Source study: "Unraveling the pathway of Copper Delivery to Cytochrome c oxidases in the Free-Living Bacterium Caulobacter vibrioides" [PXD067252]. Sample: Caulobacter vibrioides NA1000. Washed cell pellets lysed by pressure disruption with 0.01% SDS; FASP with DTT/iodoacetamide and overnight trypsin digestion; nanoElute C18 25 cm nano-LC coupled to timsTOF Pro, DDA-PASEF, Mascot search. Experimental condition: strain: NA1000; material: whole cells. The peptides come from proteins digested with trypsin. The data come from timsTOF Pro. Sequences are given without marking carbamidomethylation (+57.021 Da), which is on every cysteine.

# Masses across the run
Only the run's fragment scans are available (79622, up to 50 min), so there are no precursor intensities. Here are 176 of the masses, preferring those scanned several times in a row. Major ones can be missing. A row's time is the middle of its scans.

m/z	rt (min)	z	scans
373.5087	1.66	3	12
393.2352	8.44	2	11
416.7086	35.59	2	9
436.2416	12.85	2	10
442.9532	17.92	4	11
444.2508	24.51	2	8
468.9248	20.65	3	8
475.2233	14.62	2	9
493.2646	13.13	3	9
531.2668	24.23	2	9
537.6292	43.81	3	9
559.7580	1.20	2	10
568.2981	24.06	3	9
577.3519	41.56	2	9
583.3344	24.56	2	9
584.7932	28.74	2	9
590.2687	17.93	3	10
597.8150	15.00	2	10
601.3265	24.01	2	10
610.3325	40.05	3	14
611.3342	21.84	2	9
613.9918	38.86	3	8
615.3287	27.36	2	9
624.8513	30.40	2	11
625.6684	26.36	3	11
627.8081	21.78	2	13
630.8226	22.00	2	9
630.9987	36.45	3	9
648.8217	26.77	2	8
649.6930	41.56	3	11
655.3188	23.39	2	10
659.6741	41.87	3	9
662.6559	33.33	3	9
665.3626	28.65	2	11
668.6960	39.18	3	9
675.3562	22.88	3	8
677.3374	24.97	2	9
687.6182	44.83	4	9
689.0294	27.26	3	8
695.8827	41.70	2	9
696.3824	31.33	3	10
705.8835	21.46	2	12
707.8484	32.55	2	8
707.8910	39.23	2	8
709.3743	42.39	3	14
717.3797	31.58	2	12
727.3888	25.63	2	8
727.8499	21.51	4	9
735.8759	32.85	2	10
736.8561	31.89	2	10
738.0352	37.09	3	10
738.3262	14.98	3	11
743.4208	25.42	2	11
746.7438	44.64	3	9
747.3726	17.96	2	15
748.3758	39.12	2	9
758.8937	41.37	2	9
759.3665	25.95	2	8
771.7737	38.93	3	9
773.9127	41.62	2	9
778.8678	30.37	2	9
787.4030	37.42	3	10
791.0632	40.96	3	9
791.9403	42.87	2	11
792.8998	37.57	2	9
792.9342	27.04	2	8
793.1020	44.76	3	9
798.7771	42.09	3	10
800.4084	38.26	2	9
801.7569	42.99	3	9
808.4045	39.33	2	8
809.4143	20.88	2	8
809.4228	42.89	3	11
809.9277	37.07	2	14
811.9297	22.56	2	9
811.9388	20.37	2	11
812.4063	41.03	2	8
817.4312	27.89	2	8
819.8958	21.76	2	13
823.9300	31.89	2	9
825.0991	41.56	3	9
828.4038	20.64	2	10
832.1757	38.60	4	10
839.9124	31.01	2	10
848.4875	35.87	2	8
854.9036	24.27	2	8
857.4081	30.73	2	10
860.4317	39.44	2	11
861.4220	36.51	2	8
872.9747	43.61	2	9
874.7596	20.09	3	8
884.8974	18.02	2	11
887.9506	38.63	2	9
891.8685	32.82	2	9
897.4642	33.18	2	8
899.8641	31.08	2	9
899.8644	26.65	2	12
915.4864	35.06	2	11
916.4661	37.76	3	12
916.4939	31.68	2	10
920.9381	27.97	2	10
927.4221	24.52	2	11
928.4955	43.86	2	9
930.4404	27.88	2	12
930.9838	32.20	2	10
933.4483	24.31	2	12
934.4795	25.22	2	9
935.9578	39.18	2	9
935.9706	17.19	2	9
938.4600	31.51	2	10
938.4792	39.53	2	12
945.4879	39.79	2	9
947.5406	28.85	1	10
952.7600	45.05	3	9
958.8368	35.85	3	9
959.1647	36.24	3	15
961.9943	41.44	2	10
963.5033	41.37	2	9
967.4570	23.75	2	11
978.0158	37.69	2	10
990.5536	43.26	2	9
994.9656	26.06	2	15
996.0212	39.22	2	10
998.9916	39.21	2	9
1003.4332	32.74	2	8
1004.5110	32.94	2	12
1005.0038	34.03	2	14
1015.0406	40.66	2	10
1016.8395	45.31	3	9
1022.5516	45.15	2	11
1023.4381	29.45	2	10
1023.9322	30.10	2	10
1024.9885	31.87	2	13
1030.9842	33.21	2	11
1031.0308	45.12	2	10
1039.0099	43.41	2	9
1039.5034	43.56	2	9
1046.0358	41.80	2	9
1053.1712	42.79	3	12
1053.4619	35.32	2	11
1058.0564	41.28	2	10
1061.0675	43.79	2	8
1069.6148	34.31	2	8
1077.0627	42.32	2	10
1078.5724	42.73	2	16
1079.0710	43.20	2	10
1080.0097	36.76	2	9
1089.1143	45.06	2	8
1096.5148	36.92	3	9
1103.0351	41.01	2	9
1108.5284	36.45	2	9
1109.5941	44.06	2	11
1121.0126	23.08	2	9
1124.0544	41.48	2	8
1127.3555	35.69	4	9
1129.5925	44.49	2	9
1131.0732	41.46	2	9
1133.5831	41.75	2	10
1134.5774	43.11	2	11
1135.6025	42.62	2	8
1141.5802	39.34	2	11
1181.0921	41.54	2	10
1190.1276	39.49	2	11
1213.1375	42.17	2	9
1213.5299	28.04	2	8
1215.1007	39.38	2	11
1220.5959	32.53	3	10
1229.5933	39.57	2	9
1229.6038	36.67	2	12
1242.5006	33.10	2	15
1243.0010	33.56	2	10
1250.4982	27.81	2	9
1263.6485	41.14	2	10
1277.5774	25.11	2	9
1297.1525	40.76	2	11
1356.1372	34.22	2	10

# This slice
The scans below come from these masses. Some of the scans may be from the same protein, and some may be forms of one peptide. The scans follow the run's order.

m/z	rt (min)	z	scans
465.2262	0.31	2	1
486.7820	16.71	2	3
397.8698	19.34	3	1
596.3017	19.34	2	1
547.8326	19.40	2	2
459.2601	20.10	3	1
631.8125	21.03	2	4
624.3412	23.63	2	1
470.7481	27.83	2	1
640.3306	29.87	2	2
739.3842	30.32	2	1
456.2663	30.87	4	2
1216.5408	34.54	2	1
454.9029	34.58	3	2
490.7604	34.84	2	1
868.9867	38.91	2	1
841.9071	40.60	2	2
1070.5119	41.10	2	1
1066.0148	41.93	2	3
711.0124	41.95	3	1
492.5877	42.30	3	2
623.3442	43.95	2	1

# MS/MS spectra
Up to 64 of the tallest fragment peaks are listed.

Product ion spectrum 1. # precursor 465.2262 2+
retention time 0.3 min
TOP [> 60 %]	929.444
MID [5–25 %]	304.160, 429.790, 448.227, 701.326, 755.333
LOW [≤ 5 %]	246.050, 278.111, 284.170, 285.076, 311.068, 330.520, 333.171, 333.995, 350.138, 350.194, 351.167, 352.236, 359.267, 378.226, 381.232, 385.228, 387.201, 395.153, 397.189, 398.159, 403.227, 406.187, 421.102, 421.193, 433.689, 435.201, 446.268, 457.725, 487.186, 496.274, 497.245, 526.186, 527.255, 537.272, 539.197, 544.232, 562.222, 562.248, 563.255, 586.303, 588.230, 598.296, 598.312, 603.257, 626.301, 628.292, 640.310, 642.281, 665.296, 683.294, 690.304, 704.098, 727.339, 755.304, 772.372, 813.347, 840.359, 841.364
Likeliest peptide: no reliable match

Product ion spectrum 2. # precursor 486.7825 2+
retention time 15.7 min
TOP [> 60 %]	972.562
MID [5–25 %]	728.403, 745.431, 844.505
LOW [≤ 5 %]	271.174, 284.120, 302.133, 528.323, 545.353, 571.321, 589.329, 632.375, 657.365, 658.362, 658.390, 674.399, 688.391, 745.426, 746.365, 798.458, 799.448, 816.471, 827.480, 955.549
Likeliest peptide: none found

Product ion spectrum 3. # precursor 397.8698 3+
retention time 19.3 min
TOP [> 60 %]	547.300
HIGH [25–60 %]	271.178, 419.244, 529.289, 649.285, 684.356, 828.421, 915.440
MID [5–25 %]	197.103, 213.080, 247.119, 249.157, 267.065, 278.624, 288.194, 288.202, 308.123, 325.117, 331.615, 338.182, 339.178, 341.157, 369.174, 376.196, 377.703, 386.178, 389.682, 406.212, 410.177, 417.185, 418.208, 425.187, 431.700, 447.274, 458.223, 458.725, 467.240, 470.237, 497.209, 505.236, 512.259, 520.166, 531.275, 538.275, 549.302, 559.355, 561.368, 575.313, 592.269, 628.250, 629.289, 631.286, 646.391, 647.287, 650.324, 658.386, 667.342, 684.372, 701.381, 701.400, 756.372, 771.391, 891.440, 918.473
Likeliest peptide: YISGSHQMLR
Reliability: 0.99
Close rivals: nothing close
Annotated peaks:
| m/z | ion |
|---|---|
| 249.16 | a2 |
| 271.18 | y2-NH3 |
| 288.20 | y2 |
| 410.18 | internal GSHQ |
| 419.24 | y3 |
| 458.22 | y8^2+ |
| 529.29 | y4-H2O |
| 547.30 | y4 |
| 667.34 | y5-NH3 |
| 684.36 | y5 |
| 771.39 | y6 |
| 828.42 | y7 |
| 915.44 | y8 |

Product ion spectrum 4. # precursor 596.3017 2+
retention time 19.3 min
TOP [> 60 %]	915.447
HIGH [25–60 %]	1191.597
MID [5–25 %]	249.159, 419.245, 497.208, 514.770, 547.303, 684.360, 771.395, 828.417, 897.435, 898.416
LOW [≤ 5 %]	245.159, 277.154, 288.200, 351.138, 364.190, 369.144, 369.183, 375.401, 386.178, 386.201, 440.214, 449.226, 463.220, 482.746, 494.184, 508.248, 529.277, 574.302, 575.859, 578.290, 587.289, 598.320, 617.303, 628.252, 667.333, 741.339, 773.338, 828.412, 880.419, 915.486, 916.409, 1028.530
The same neutral mass as scan 3, in a different charge state and at about the same time. The peaks in common include scan 3's y2, y3, y4, y5, y6, y7 and y8.
Likeliest peptide: YISGSHQMLR
Reliability: 0.99
Close rivals: nothing close
Annotated peaks:
| m/z | ion |
|---|---|
| 249.16 | a2 |
| 277.15 | b2 |
| 288.20 | y2 |
| 364.19 | b3 |
| 386.20 | y6^2+ |
| 419.25 | y3 |
| 449.23 | y8-H2O^2+ |
| 508.25 | b5 |
| 514.77 | y9^2+ |
| 547.30 | y4 |
| 587.29 | precursor-H2O^2+ |
| 667.33 | y5-NH3 |
| 684.36 | y5 |
| 771.40 | y6 |
| 828.41 | y7 |
| 897.44 | y8-H2O |
| 898.42 | y8-NH3 |
| 915.45 | y8 |
| 1028.53 | y9 |
| 1191.60 | precursor |

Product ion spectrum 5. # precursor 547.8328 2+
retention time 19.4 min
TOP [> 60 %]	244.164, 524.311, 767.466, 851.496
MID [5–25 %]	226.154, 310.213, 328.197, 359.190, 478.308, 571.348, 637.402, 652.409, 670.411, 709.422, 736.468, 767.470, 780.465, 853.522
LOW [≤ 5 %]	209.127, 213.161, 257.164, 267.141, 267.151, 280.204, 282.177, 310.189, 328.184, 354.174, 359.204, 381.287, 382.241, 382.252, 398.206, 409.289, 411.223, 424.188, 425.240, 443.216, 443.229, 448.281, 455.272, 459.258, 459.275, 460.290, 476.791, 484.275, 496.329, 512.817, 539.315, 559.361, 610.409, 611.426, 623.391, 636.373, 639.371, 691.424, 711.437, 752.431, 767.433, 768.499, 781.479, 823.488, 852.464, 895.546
Likeliest peptide: AAGKPVIVDPK
Reliability: 0.99
Close rivals: nothing close
Annotated peaks:
| m/z | ion |
|---|---|
| 213.16 | internal VI |
| 226.15 | y2-H2O |
| 244.16 | y2 |
| 310.19 | b4-H2O |
| 310.21 | internal PVI |
| 328.18 | internal IVD |
| 328.20 | b4 |
| 359.19 | y3 |
| 382.24 | internal GKPV |
| 425.24 | internal IVDP |
| 448.28 | y8^2+ |
| 476.79 | y9^2+ |
| 524.31 | b6 |
| 539.32 | precursor-NH3^2+ |
| 571.35 | y5 |
| 637.40 | b7 |
| 652.41 | y6-H2O |
| 670.41 | y6 |
| 736.47 | b8 |
| 767.47 | y7 |
| 851.50 | b9 |
| 895.55 | y8 |

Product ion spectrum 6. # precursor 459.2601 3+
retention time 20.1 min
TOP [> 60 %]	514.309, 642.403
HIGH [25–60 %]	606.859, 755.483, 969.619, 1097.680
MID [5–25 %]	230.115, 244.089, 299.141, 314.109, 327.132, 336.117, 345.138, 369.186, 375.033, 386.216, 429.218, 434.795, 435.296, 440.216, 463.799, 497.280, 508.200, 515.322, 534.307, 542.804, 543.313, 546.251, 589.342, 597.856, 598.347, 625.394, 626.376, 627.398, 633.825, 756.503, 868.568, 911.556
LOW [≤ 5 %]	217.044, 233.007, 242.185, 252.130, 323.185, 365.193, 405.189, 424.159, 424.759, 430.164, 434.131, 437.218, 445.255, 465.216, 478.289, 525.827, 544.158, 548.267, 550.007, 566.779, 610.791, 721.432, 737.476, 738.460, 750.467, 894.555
Likeliest peptide: YDGATLIKPNRK
Reliability: 0.99
Close rivals: nothing close
Annotated peaks:
| m/z | ion |
|---|---|
| 230.12 | internal GAT |
| 242.19 | internal IK |
| 336.12 | b3 |
| 345.14 | internal DGAT |
| 434.80 | y7^2+ |
| 497.28 | y4-NH3 |
| 508.20 | b5 |
| 514.31 | y4 |
| 597.86 | y11-H2O^2+ |
| 598.35 | y11-NH3^2+ |
| 606.86 | y11^2+ |
| 642.40 | y5 |
| 738.46 | y6-NH3 |
| 755.48 | y6 |
| 868.57 | y7 |
| 969.62 | y8 |
| 1097.68 | y10 |

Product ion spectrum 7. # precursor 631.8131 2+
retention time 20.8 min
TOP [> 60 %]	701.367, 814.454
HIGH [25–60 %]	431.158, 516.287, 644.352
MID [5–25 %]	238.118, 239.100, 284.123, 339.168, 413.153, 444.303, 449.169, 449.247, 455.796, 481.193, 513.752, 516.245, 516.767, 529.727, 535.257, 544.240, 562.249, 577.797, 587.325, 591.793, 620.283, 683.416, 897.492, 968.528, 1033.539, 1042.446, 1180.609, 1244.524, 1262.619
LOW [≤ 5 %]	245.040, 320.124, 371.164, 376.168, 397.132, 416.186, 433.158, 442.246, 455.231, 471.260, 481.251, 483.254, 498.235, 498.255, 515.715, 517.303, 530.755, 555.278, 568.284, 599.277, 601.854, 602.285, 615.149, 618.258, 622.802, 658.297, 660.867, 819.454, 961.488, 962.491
Likeliest peptide: ETAM(+15.99)LGGAGNVAR
Reliability: 0.99
Close rivals: nothing close
Annotated peaks:
| m/z | ion |
|---|---|
| 284.12 | b3-H2O |
| 431.16 | b4-H2O |
| 442.25 | y4-NH3 |
| 449.17 | b4 |
| 449.25 | y10-CH4SO^2+ |
| 481.25 | y10^2+ |
| 498.26 | b5-CH4SO |
| 516.29 | y5 |
| 516.77 | y11^2+ |
| 544.24 | b5-H2O |
| 555.28 | b6-CH4SO |
| 562.25 | b5 |
| 587.33 | y6 |
| 622.80 | precursor-H2O^2+ |
| 644.35 | y7 |
| 658.30 | b7-H2O |
| 701.37 | y8 |
| 814.45 | y9 |
| 897.49 | y10-CH4SO |
| 961.49 | y10 |
| 962.49 | y10 13C |
| 968.53 | y11-CH4SO |
| 1262.62 | precursor |

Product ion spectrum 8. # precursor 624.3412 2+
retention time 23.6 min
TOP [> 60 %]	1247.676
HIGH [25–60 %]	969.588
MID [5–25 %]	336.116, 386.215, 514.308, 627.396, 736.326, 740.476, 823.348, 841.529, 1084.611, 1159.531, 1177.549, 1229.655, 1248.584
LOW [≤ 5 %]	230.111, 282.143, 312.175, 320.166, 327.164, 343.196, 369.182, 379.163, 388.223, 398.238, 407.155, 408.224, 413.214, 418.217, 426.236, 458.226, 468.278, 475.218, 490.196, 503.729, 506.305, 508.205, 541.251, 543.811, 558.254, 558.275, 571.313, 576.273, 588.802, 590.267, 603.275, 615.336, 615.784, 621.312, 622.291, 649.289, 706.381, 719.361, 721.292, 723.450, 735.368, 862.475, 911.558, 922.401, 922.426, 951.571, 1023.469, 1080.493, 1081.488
Against scan 6, the neutral mass is about 128.09 Da lighter. Recurring here: that scan's b3 and b5. Moved by the same mass: that scan's y4 to 386.22 (y3 here), y5 to 514.31 (y4 here), y6 to 627.40 (y5 here), y7 to 740.48 (y6 here), y8 to 841.53 (y7 here).
Likeliest peptide: YDGATLIKPNR
Reliability: 0.99
Close rivals: nothing close
Annotated peaks:
| m/z | ion |
|---|---|
| 336.12 | b3 |
| 343.20 | internal GATL |
| 369.18 | y3-NH3 |
| 379.16 | a4 |
| 386.22 | y3 |
| 407.16 | b4 |
| 490.20 | b5-H2O |
| 508.21 | b5 |
| 514.31 | y4 |
| 603.28 | b6-H2O |
| 615.34 | precursor-H2O^2+ |
| 627.40 | y5 |
| 723.45 | y6-NH3 |
| 740.48 | y6 |
| 841.53 | y7 |
| 862.48 | b8 |
| 951.57 | y9-H2O |
| 969.59 | y9 |
| 1084.61 | y10 |
| 1247.68 | precursor |
Another precursor seems to contribute: APGTVSSACGWR [z=2] - b4 327.16, y3 418.22, b5 426.24, y5 649.29, y6 736.33, y7 823.35, y8 922.43, y9 1023.47, y10 1080.49, y11 1177.55

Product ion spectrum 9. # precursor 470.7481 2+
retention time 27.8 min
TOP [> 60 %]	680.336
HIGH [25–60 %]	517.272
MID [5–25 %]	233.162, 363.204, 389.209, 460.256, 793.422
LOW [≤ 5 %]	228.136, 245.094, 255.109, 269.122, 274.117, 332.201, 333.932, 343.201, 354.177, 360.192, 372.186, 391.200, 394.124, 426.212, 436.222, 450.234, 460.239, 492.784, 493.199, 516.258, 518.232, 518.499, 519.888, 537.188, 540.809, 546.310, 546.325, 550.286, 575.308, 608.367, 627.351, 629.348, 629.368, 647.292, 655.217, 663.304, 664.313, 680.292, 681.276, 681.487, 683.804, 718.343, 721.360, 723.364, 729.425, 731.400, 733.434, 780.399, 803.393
Likeliest peptide: FIYGAVDR
Reliability: 0.99
Close rivals: nothing close
Annotated peaks:
| m/z | ion |
|---|---|
| 228.14 | internal GAV |
| 233.16 | a2 |
| 372.19 | y3-NH3 |
| 389.21 | y3 |
| 391.20 | internal YGAV |
| 460.26 | y4 |
| 517.27 | y5 |
| 663.30 | y6-NH3 |
| 680.34 | y6 |
| 793.42 | y7 |

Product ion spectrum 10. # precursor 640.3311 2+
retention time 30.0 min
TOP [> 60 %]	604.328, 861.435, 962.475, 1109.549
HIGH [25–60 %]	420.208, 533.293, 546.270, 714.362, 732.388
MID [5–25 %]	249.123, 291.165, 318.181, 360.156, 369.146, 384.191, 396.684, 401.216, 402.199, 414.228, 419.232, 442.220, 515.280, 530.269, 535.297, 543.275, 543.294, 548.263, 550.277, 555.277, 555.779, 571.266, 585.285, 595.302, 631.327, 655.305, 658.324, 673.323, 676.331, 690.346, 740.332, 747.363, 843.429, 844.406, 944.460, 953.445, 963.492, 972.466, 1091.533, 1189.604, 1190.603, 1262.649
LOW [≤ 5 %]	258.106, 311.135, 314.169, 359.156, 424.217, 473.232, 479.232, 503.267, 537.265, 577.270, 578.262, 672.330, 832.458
Likeliest peptide: AVFTEQALESGK
Reliability: 0.90
Close rivals: nothing close
Annotated peaks:
| m/z | ion |
|---|---|
| 249.12 | internal FT |
| 258.11 | internal EQ |
| 291.17 | y3 |
| 314.17 | internal ALE |
| 318.18 | b3 |
| 359.16 | internal TEQ |
| 401.22 | b4-H2O |
| 402.20 | y4-H2O |
| 419.23 | b4 |
| 420.21 | y4 |
| 473.23 | y9-NH3^2+ |
| 515.28 | y5-H2O |
| 530.27 | b5-H2O |
| 533.29 | y5 |
| 546.27 | y10-H2O^2+ |
| 548.26 | b5 |
| 555.28 | y10^2+ |
| 555.78 | y10^2+ 13C |
| 604.33 | y6 |
| 631.33 | precursor-H2O^2+ |
| 658.32 | b6-H2O |
| 676.33 | b6 |
| 732.39 | y7 |
| 747.36 | b7 |
| 843.43 | b8-NH3 |
| 844.41 | y8-NH3 |
| 861.44 | y8 |
| 944.46 | y9-H2O |
| 962.48 | y9 |
| 972.47 | b9-NH3 |
| 1091.53 | y10-H2O |
| 1109.55 | y10 |
| 1190.60 | y11-H2O |

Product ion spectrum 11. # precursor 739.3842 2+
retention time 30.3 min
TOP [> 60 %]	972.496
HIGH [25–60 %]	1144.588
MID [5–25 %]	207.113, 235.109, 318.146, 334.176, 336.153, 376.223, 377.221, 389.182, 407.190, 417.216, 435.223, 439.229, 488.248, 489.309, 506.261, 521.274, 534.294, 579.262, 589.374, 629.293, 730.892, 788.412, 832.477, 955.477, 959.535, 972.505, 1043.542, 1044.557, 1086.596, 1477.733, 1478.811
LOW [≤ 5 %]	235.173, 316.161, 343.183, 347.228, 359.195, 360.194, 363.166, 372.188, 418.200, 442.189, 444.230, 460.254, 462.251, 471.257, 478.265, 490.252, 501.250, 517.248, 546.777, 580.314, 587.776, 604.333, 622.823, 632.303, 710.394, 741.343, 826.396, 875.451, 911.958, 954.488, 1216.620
Likeliest peptide: YAVTAPSPSAADSLK
Reliability: 0.99
Close rivals: nothing close
Annotated peaks:
| m/z | ion |
|---|---|
| 207.11 | a2 |
| 235.11 | b2 |
| 316.16 | b3-H2O |
| 334.18 | b3 |
| 347.23 | y3 |
| 417.22 | b4-H2O |
| 435.22 | b4 |
| 442.19 | internal PSAAD |
| 462.25 | y4 |
| 478.27 | a5 |
| 488.25 | b5-H2O |
| 506.26 | b5 |
| 604.33 | y6 |
| 788.41 | y8 |
| 875.45 | y9 |
| 954.49 | y10-H2O |
| 955.48 | y10-NH3 |
| 972.50 | y10 |
| 1043.54 | y11 |
| 1144.59 | y12 |

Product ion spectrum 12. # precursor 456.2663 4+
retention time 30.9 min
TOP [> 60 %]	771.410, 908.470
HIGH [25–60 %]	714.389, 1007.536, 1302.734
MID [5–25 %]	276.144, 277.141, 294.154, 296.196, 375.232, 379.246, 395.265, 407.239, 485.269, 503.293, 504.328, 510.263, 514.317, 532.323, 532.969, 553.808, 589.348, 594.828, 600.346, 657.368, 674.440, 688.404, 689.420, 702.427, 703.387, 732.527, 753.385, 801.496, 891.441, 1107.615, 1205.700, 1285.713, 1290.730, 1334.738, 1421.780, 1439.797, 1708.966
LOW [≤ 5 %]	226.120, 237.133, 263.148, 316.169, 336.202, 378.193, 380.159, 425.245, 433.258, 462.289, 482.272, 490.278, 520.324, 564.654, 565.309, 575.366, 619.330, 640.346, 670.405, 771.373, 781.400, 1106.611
Likeliest peptide: LLGVHPVVVHGGGPQISR
Reliability: 0.99
Close rivals: nothing close
Annotated peaks:
| m/z | ion |
|---|---|
| 226.12 | internal PQ |
| 237.13 | internal VH |
| 294.15 | internal GVH |
| 296.20 | internal PVV |
| 336.20 | internal VVH |
| 375.23 | y3 |
| 395.27 | internal PVVV |
| 407.24 | internal LGVH |
| 433.26 | internal VHPV |
| 503.29 | y4 |
| 520.32 | b5 |
| 532.32 | internal PVVVH |
| 553.81 | y11^2+ |
| 589.35 | internal PVVVHG |
| 594.83 | y12-NH3^2+ |
| 600.35 | y5 |
| 640.35 | y6-NH3 |
| 657.37 | y6 |
| 714.39 | y7 |
| 771.41 | y8 |
| 891.44 | y9-NH3 |
| 908.47 | y9 |
| 1007.54 | y10 |
| 1106.61 | y11 |
| 1285.71 | y13-NH3 |
| 1302.73 | y13 |
| 1421.78 | y14-H2O |
| 1439.80 | y14 |
| 1708.97 | y17 |

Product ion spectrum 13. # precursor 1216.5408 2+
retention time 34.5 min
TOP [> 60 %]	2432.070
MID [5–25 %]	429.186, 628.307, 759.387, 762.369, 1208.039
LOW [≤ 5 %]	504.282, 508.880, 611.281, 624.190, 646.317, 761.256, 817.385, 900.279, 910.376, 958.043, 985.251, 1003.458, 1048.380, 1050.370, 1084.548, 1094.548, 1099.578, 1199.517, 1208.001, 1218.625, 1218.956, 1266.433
Likeliest peptide: QAVM(+15.99)TVGNGEGNYFADEETLDR
Reliability: 0.60
Close rivals: nothing close
Annotated peaks:
| m/z | ion |
|---|---|
| 429.19 | b4-NH3 |
| 504.28 | y4 |
| 628.31 | b6-H2O |
| 646.32 | b6 |
| 762.37 | y6 |
| 817.39 | b8 |
| 1003.46 | b10 |
| 1208.04 | precursor-NH3^2+ |
| 2432.07 | precursor |

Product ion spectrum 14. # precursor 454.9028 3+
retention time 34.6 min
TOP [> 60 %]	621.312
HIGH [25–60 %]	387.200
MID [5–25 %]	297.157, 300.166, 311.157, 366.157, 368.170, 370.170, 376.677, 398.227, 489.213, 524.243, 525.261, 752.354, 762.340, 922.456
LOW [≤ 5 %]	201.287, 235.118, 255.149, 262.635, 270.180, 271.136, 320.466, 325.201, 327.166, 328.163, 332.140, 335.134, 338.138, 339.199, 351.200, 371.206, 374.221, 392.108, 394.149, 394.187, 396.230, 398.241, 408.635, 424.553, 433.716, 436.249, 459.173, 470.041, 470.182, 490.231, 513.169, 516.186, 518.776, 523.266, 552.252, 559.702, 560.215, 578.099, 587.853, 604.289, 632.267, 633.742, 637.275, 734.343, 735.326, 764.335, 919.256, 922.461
Likeliest peptide: GGNVLGLMPHPDR
Reliability: 0.99
Close rivals: nothing close
Annotated peaks:
| m/z | ion |
|---|---|
| 235.12 | internal PH |
| 262.64 | y4^2+ |
| 270.18 | internal VLG |
| 300.17 | a4 |
| 311.16 | y5^2+ |
| 328.16 | b4 |
| 368.17 | y6-NH3^2+ |
| 370.17 | y3-NH3 |
| 376.68 | y6^2+ |
| 387.20 | y3 |
| 604.29 | y5-NH3 |
| 621.31 | y5 |
| 734.34 | y6-H2O |
| 735.33 | y6-NH3 |
| 752.35 | y6 |
| 922.46 | y8 |

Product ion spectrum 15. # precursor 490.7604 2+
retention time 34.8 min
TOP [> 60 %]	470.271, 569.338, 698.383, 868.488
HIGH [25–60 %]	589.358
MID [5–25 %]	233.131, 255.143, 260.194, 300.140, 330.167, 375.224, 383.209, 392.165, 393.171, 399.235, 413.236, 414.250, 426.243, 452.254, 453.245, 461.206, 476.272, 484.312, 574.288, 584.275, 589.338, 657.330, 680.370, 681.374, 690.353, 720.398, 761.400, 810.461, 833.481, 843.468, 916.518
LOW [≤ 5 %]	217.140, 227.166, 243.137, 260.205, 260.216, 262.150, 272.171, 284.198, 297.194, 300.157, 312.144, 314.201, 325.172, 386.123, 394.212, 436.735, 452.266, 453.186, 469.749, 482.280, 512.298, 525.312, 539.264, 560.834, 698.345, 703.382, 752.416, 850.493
Likeliest peptide: M(+15.99)LMLTDIK
Reliability: 0.99
Close rivals: nothing close
Annotated peaks:
| m/z | ion |
|---|---|
| 233.13 | a2 |
| 260.19 | y2 |
| 375.22 | y3 |
| 392.17 | b3 |
| 476.27 | y4 |
| 589.36 | y5 |
| 657.33 | b6-CH4SO |
| 720.40 | y6 |
| 833.48 | y7 |
Another precursor seems to contribute: LGLEVPTPR [z=2] - y2 272.17, b3 284.20, b4 413.24, y4 470.27, y5 569.34, y6 698.38, y8 868.49

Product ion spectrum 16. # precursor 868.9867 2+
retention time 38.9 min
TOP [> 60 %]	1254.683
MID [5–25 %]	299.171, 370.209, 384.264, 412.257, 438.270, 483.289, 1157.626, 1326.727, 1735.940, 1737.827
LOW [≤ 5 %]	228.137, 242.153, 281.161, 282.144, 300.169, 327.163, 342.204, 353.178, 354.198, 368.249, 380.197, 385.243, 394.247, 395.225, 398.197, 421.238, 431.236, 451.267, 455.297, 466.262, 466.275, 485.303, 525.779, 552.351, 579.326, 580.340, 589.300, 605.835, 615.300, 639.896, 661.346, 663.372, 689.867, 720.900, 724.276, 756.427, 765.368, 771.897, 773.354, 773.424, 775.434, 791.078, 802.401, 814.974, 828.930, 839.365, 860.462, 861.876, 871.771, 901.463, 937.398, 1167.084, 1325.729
Likeliest peptide: LNAIAPPSISLASAAGGAR
Reliability: 0.99
Close rivals: nothing close
Annotated peaks:
| m/z | ion |
|---|---|
| 228.14 | b2 |
| 281.16 | b3-H2O |
| 282.14 | b3-NH3 |
| 299.17 | b3 |
| 370.21 | internal NAIA |
| 384.26 | a4 |
| 385.24 | internal ISLA |
| 394.25 | b4-H2O |
| 395.23 | b4-NH3 |
| 412.26 | b4 |
| 431.24 | y5 |
| 455.30 | a5 |
| 466.26 | b5-NH3 |
| 483.29 | b5 |
| 552.35 | a6 |
| 579.33 | y13^2+ |
| 580.34 | b6 |
| 589.30 | y7 |
| 663.37 | y15^2+ |
| 773.42 | y9 |
| 860.46 | y10 |
| 1157.63 | y13 |
| 1254.68 | y14 |
| 1325.73 | y15 |

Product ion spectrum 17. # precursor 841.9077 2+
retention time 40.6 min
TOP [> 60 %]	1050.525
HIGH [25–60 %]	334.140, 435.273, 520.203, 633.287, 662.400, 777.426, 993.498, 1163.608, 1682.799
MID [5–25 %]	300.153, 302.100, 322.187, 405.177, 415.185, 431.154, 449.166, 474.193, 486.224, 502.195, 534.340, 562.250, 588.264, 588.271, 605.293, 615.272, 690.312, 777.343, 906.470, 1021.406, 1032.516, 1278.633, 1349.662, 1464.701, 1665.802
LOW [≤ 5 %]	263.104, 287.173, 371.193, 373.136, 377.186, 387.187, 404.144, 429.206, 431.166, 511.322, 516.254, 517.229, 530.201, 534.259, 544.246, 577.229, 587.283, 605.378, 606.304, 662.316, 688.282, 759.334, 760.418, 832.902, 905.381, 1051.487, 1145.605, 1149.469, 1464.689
Likeliest peptide: AFDADLGSEDGAVLFR
Reliability: 0.99
Close rivals: nothing close
Annotated peaks:
| m/z | ion |
|---|---|
| 263.10 | internal FD |
| 300.15 | internal ADL |
| 302.10 | internal DAD |
| 322.19 | y2 |
| 334.14 | b3 |
| 373.14 | internal EDGA |
| 387.19 | internal LGSE |
| 405.18 | b4 |
| 415.19 | internal DADL |
| 435.27 | y3 |
| 449.17 | internal FDAD |
| 502.20 | b5-H2O |
| 520.20 | b5 |
| 534.34 | y4 |
| 605.29 | a6 |
| 605.38 | y5 |
| 615.27 | b6-H2O |
| 633.29 | b6 |
| 662.32 | a7 |
| 662.40 | y6 |
| 690.31 | b7 |
| 759.33 | b8-H2O |
| 777.34 | b8 |
| 777.43 | y7 |
| 832.90 | precursor-H2O^2+ |
| 906.47 | y8 |
| 993.50 | y9 |
| 1021.41 | b10 |
| 1032.52 | y10-H2O |
| 1050.53 | y10 |
| 1145.61 | y11-H2O |
| 1149.47 | b12 |
| 1163.61 | y11 |
| 1278.63 | y12 |
| 1349.66 | y13 |
| 1464.70 | y14 |
| 1682.80 | precursor |

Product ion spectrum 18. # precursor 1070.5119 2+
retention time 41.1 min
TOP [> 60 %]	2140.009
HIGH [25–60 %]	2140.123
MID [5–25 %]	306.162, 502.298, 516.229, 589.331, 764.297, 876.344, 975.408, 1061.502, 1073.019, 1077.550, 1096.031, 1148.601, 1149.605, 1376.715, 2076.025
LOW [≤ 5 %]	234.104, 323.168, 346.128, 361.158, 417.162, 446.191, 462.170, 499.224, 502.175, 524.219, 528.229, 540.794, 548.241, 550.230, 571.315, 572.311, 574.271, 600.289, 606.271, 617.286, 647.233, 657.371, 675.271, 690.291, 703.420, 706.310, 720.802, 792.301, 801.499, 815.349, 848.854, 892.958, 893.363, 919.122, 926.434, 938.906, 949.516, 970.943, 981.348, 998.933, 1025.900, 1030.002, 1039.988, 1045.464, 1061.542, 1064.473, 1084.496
Likeliest peptide: VTDEATM(+15.99)EVAEM(+15.99)VLSGAINK
Reliability: 0.90
Close rivals: nothing close
Annotated peaks:
| m/z | ion |
|---|---|
| 346.13 | internal TDE |
| 417.16 | internal TDEA |
| 502.30 | y5 |
| 516.23 | b5 |
| 571.32 | y6-H2O |
| 572.31 | y6-NH3 |
| 589.33 | y6 |
| 617.29 | b6 |
| 893.36 | b8 |
| 1045.46 | b10-H2O |
| 1061.50 | precursor-H2O^2+ |
| 1077.55 | y10 |
| 1148.60 | y11 |
| 1149.61 | y11 13C |
| 1376.72 | y13 |
| 2140.01 | precursor |

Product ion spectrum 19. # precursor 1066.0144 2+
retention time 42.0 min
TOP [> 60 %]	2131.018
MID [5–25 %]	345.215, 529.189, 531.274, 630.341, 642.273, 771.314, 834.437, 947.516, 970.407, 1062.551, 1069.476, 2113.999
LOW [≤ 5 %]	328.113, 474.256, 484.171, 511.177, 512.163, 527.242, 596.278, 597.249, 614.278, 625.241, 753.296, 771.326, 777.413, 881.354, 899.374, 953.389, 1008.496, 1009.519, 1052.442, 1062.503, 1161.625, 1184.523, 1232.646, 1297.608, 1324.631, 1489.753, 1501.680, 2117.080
Likeliest peptide: DPDSNIEQAVDLGFVGEPTK
Reliability: 0.99
Close rivals: nothing close
Annotated peaks:
| m/z | ion |
|---|---|
| 328.11 | b3 |
| 345.22 | y3 |
| 474.26 | y4 |
| 511.18 | b5-H2O |
| 512.16 | b5-NH3 |
| 527.24 | internal PDSNI |
| 529.19 | b5 |
| 531.27 | y5 |
| 614.28 | a6 |
| 625.24 | b6-NH3 |
| 630.34 | y6 |
| 642.27 | b6 |
| 753.30 | b7-H2O |
| 771.31 | b7 |
| 777.41 | y7 |
| 834.44 | y8 |
| 881.35 | b8-H2O |
| 899.37 | b8 |
| 947.52 | y9 |
| 953.39 | b9-NH3 |
| 970.41 | b9 |
| 1008.50 | y19^2+ |
| 1052.44 | b10-NH3 |
| 1062.55 | y10 |
| 1069.48 | b10 |
| 1161.63 | y11 |
| 1184.52 | b11 |
| 1232.65 | y12 |
| 1297.61 | b12 |
| 1489.75 | y14 |
| 1501.68 | b14 |
| 2131.02 | precursor |

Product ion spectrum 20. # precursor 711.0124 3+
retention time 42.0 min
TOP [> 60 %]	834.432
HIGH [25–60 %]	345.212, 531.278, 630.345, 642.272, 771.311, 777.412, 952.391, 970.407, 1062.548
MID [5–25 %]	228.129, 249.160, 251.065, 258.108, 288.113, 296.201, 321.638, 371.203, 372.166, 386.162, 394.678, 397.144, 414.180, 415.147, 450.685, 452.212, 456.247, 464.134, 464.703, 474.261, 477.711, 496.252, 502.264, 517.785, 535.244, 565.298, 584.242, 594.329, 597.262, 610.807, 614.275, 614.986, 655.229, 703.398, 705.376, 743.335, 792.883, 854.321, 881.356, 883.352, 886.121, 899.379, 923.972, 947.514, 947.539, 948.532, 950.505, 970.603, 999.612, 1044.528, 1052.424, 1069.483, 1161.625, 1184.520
Same neutral mass as scan 19, at another charge and at about the same time. Recurring here: that scan's y4, y5, y6, y7, y8, y9, y10 and y11.
Likeliest peptide: DPDSNIEQAVDLGFVGEPTK
Reliability: 0.99
Close rivals: nothing close
Annotated peaks:
| m/z | ion |
|---|---|
| 258.11 | internal EQ |
| 345.21 | y3 |
| 415.15 | b4 |
| 456.25 | y4-H2O |
| 474.26 | y4 |
| 531.28 | y5 |
| 614.28 | a6 |
| 630.35 | y6 |
| 642.27 | b6 |
| 771.31 | b7 |
| 777.41 | y7 |
| 834.43 | y8 |
| 881.36 | b8-H2O |
| 899.38 | b8 |
| 947.51 | y9 |
| 952.39 | b9-H2O |
| 970.41 | b9 |
| 1044.53 | y10-H2O |
| 1062.55 | y10 |
| 1069.48 | b10 |
| 1161.63 | y11 |
| 1184.52 | b11 |

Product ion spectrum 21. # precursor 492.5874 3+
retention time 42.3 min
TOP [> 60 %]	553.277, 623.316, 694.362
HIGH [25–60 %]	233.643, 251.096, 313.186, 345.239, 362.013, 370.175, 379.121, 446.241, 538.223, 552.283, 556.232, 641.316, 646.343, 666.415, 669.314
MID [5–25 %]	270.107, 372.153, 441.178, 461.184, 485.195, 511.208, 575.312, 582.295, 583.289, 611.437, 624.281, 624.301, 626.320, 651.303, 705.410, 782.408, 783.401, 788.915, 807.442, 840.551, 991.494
Likeliest peptide: SPGDGAALLAAFETR
Reliability: 0.99
Close rivals: nothing close
Annotated peaks:
| m/z | ion |
|---|---|
| 313.19 | internal GAAL |
| 485.20 | b6 |
| 538.22 | b7-H2O |
| 552.28 | y4 |
| 556.23 | b7 |
| 623.32 | y5 |
| 646.34 | y13^2+ |
| 651.30 | b8-H2O |
| 669.31 | b8 |
| 694.36 | y6 |
| 782.41 | b9 |
| 807.44 | y7 |

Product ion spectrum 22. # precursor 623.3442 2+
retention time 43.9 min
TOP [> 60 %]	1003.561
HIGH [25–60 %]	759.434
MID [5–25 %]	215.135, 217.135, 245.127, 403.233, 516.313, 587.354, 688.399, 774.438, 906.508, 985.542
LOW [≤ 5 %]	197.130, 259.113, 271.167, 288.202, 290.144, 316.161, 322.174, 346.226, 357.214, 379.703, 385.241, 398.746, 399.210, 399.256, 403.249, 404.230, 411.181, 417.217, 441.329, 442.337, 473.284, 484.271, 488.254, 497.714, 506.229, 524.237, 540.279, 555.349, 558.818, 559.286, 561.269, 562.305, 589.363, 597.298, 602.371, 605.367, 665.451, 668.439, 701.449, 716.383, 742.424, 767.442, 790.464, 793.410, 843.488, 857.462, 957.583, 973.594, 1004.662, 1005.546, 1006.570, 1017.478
Likeliest peptide: EIPFATALLDR
Reliability: 0.99
Close rivals: nothing close
Annotated peaks:
| m/z | ion |
|---|---|
| 215.14 | a2 |
| 217.14 | internal PF-CO |
| 245.13 | internal PF |
| 290.14 | y2 |
| 322.17 | b3-H2O |
| 357.21 | internal ATAL |
| 403.23 | y3 |
| 417.22 | internal PFAT |
| 488.25 | internal PFATA |
| 516.31 | y4 |
| 540.28 | b5-H2O |
| 558.82 | y10^2+ |
| 587.35 | y5 |
| 688.40 | y6 |
| 742.42 | y7-NH3 |
| 759.43 | y7 |
| 906.51 | y8 |
| 985.54 | y9-H2O |
| 1003.56 | y9 |

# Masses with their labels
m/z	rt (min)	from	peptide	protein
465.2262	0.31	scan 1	unknown	-
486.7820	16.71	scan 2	unknown	-
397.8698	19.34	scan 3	YISGSHQMLR	hldE
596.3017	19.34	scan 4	YISGSHQMLR	hldE
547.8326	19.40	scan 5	AAGKPVIVDPK	hldE
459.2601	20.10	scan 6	YDGATLIKPNRK	hldE
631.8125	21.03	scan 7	ETAM(+15.99)LGGAGNVAR	hldE
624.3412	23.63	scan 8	YDGATLIKPNR	hldE
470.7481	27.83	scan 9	FIYGAVDR	hldE
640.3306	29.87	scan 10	AVFTEQALESGK	-
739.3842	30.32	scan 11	YAVTAPSPSAADSLK	MerR-family transcriptional regulator (A0A0H3CAT0)
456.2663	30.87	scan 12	LLGVHPVVVHGGGPQISR	argB
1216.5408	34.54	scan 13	QAVM(+15.99)TVGNGEGNYFADEETLDR (uncertain)	purQ, if the peptide is right
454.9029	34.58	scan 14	GGNVLGLMPHPDR	purQ
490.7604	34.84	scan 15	M(+15.99)LMLTDIK	argB
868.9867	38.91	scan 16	LNAIAPPSISLASAAGGAR	MerR-family transcriptional regulator (A0A0H3CAT0)
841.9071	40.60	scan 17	AFDADLGSEDGAVLFR	purQ
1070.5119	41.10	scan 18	VTDEATM(+15.99)EVAEM(+15.99)VLSGAINK	argB
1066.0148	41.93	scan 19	DPDSNIEQAVDLGFVGEPTK	argB
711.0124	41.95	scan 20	DPDSNIEQAVDLGFVGEPTK	argB
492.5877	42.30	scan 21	SPGDGAALLAAFETR	hldE
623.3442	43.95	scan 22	EIPFATALLDR	PAS-family GGDEF/EAL protein (A0A0H3C5D0)

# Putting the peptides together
- Scans 3, 4, 5, 6, 7, 8, 9 and 21: 7 peptides of Bifunctional protein HldE (hldE, Q9A2C5). These scans cover residues 28-35, 50-62, 114-123, 130-144, 175-185 and 192-203 of its 483 residues.
- Scans 11 and 16: 2 peptides of MerR-family transcriptional regulator (CCNA_02822, A0A0H3CAT0). These scans cover residues 142-160 and 183-197 of its 284 residues.
- Scans 12, 15, 18, 19 and 20: 4 peptides of Acetylglutamate kinase (argB, B8GYF5). These scans cover residues 58-75, 92-111, 150-169 and 221-228 of its 304 residues.
- Scans 14 and 17: 2 peptides of Phosphoribosylformylglycinamidine synthase subunit PurQ (purQ, Q9A5F3). These scans cover residues 186-214 of its 220 residues. Scan 13 may belong here too.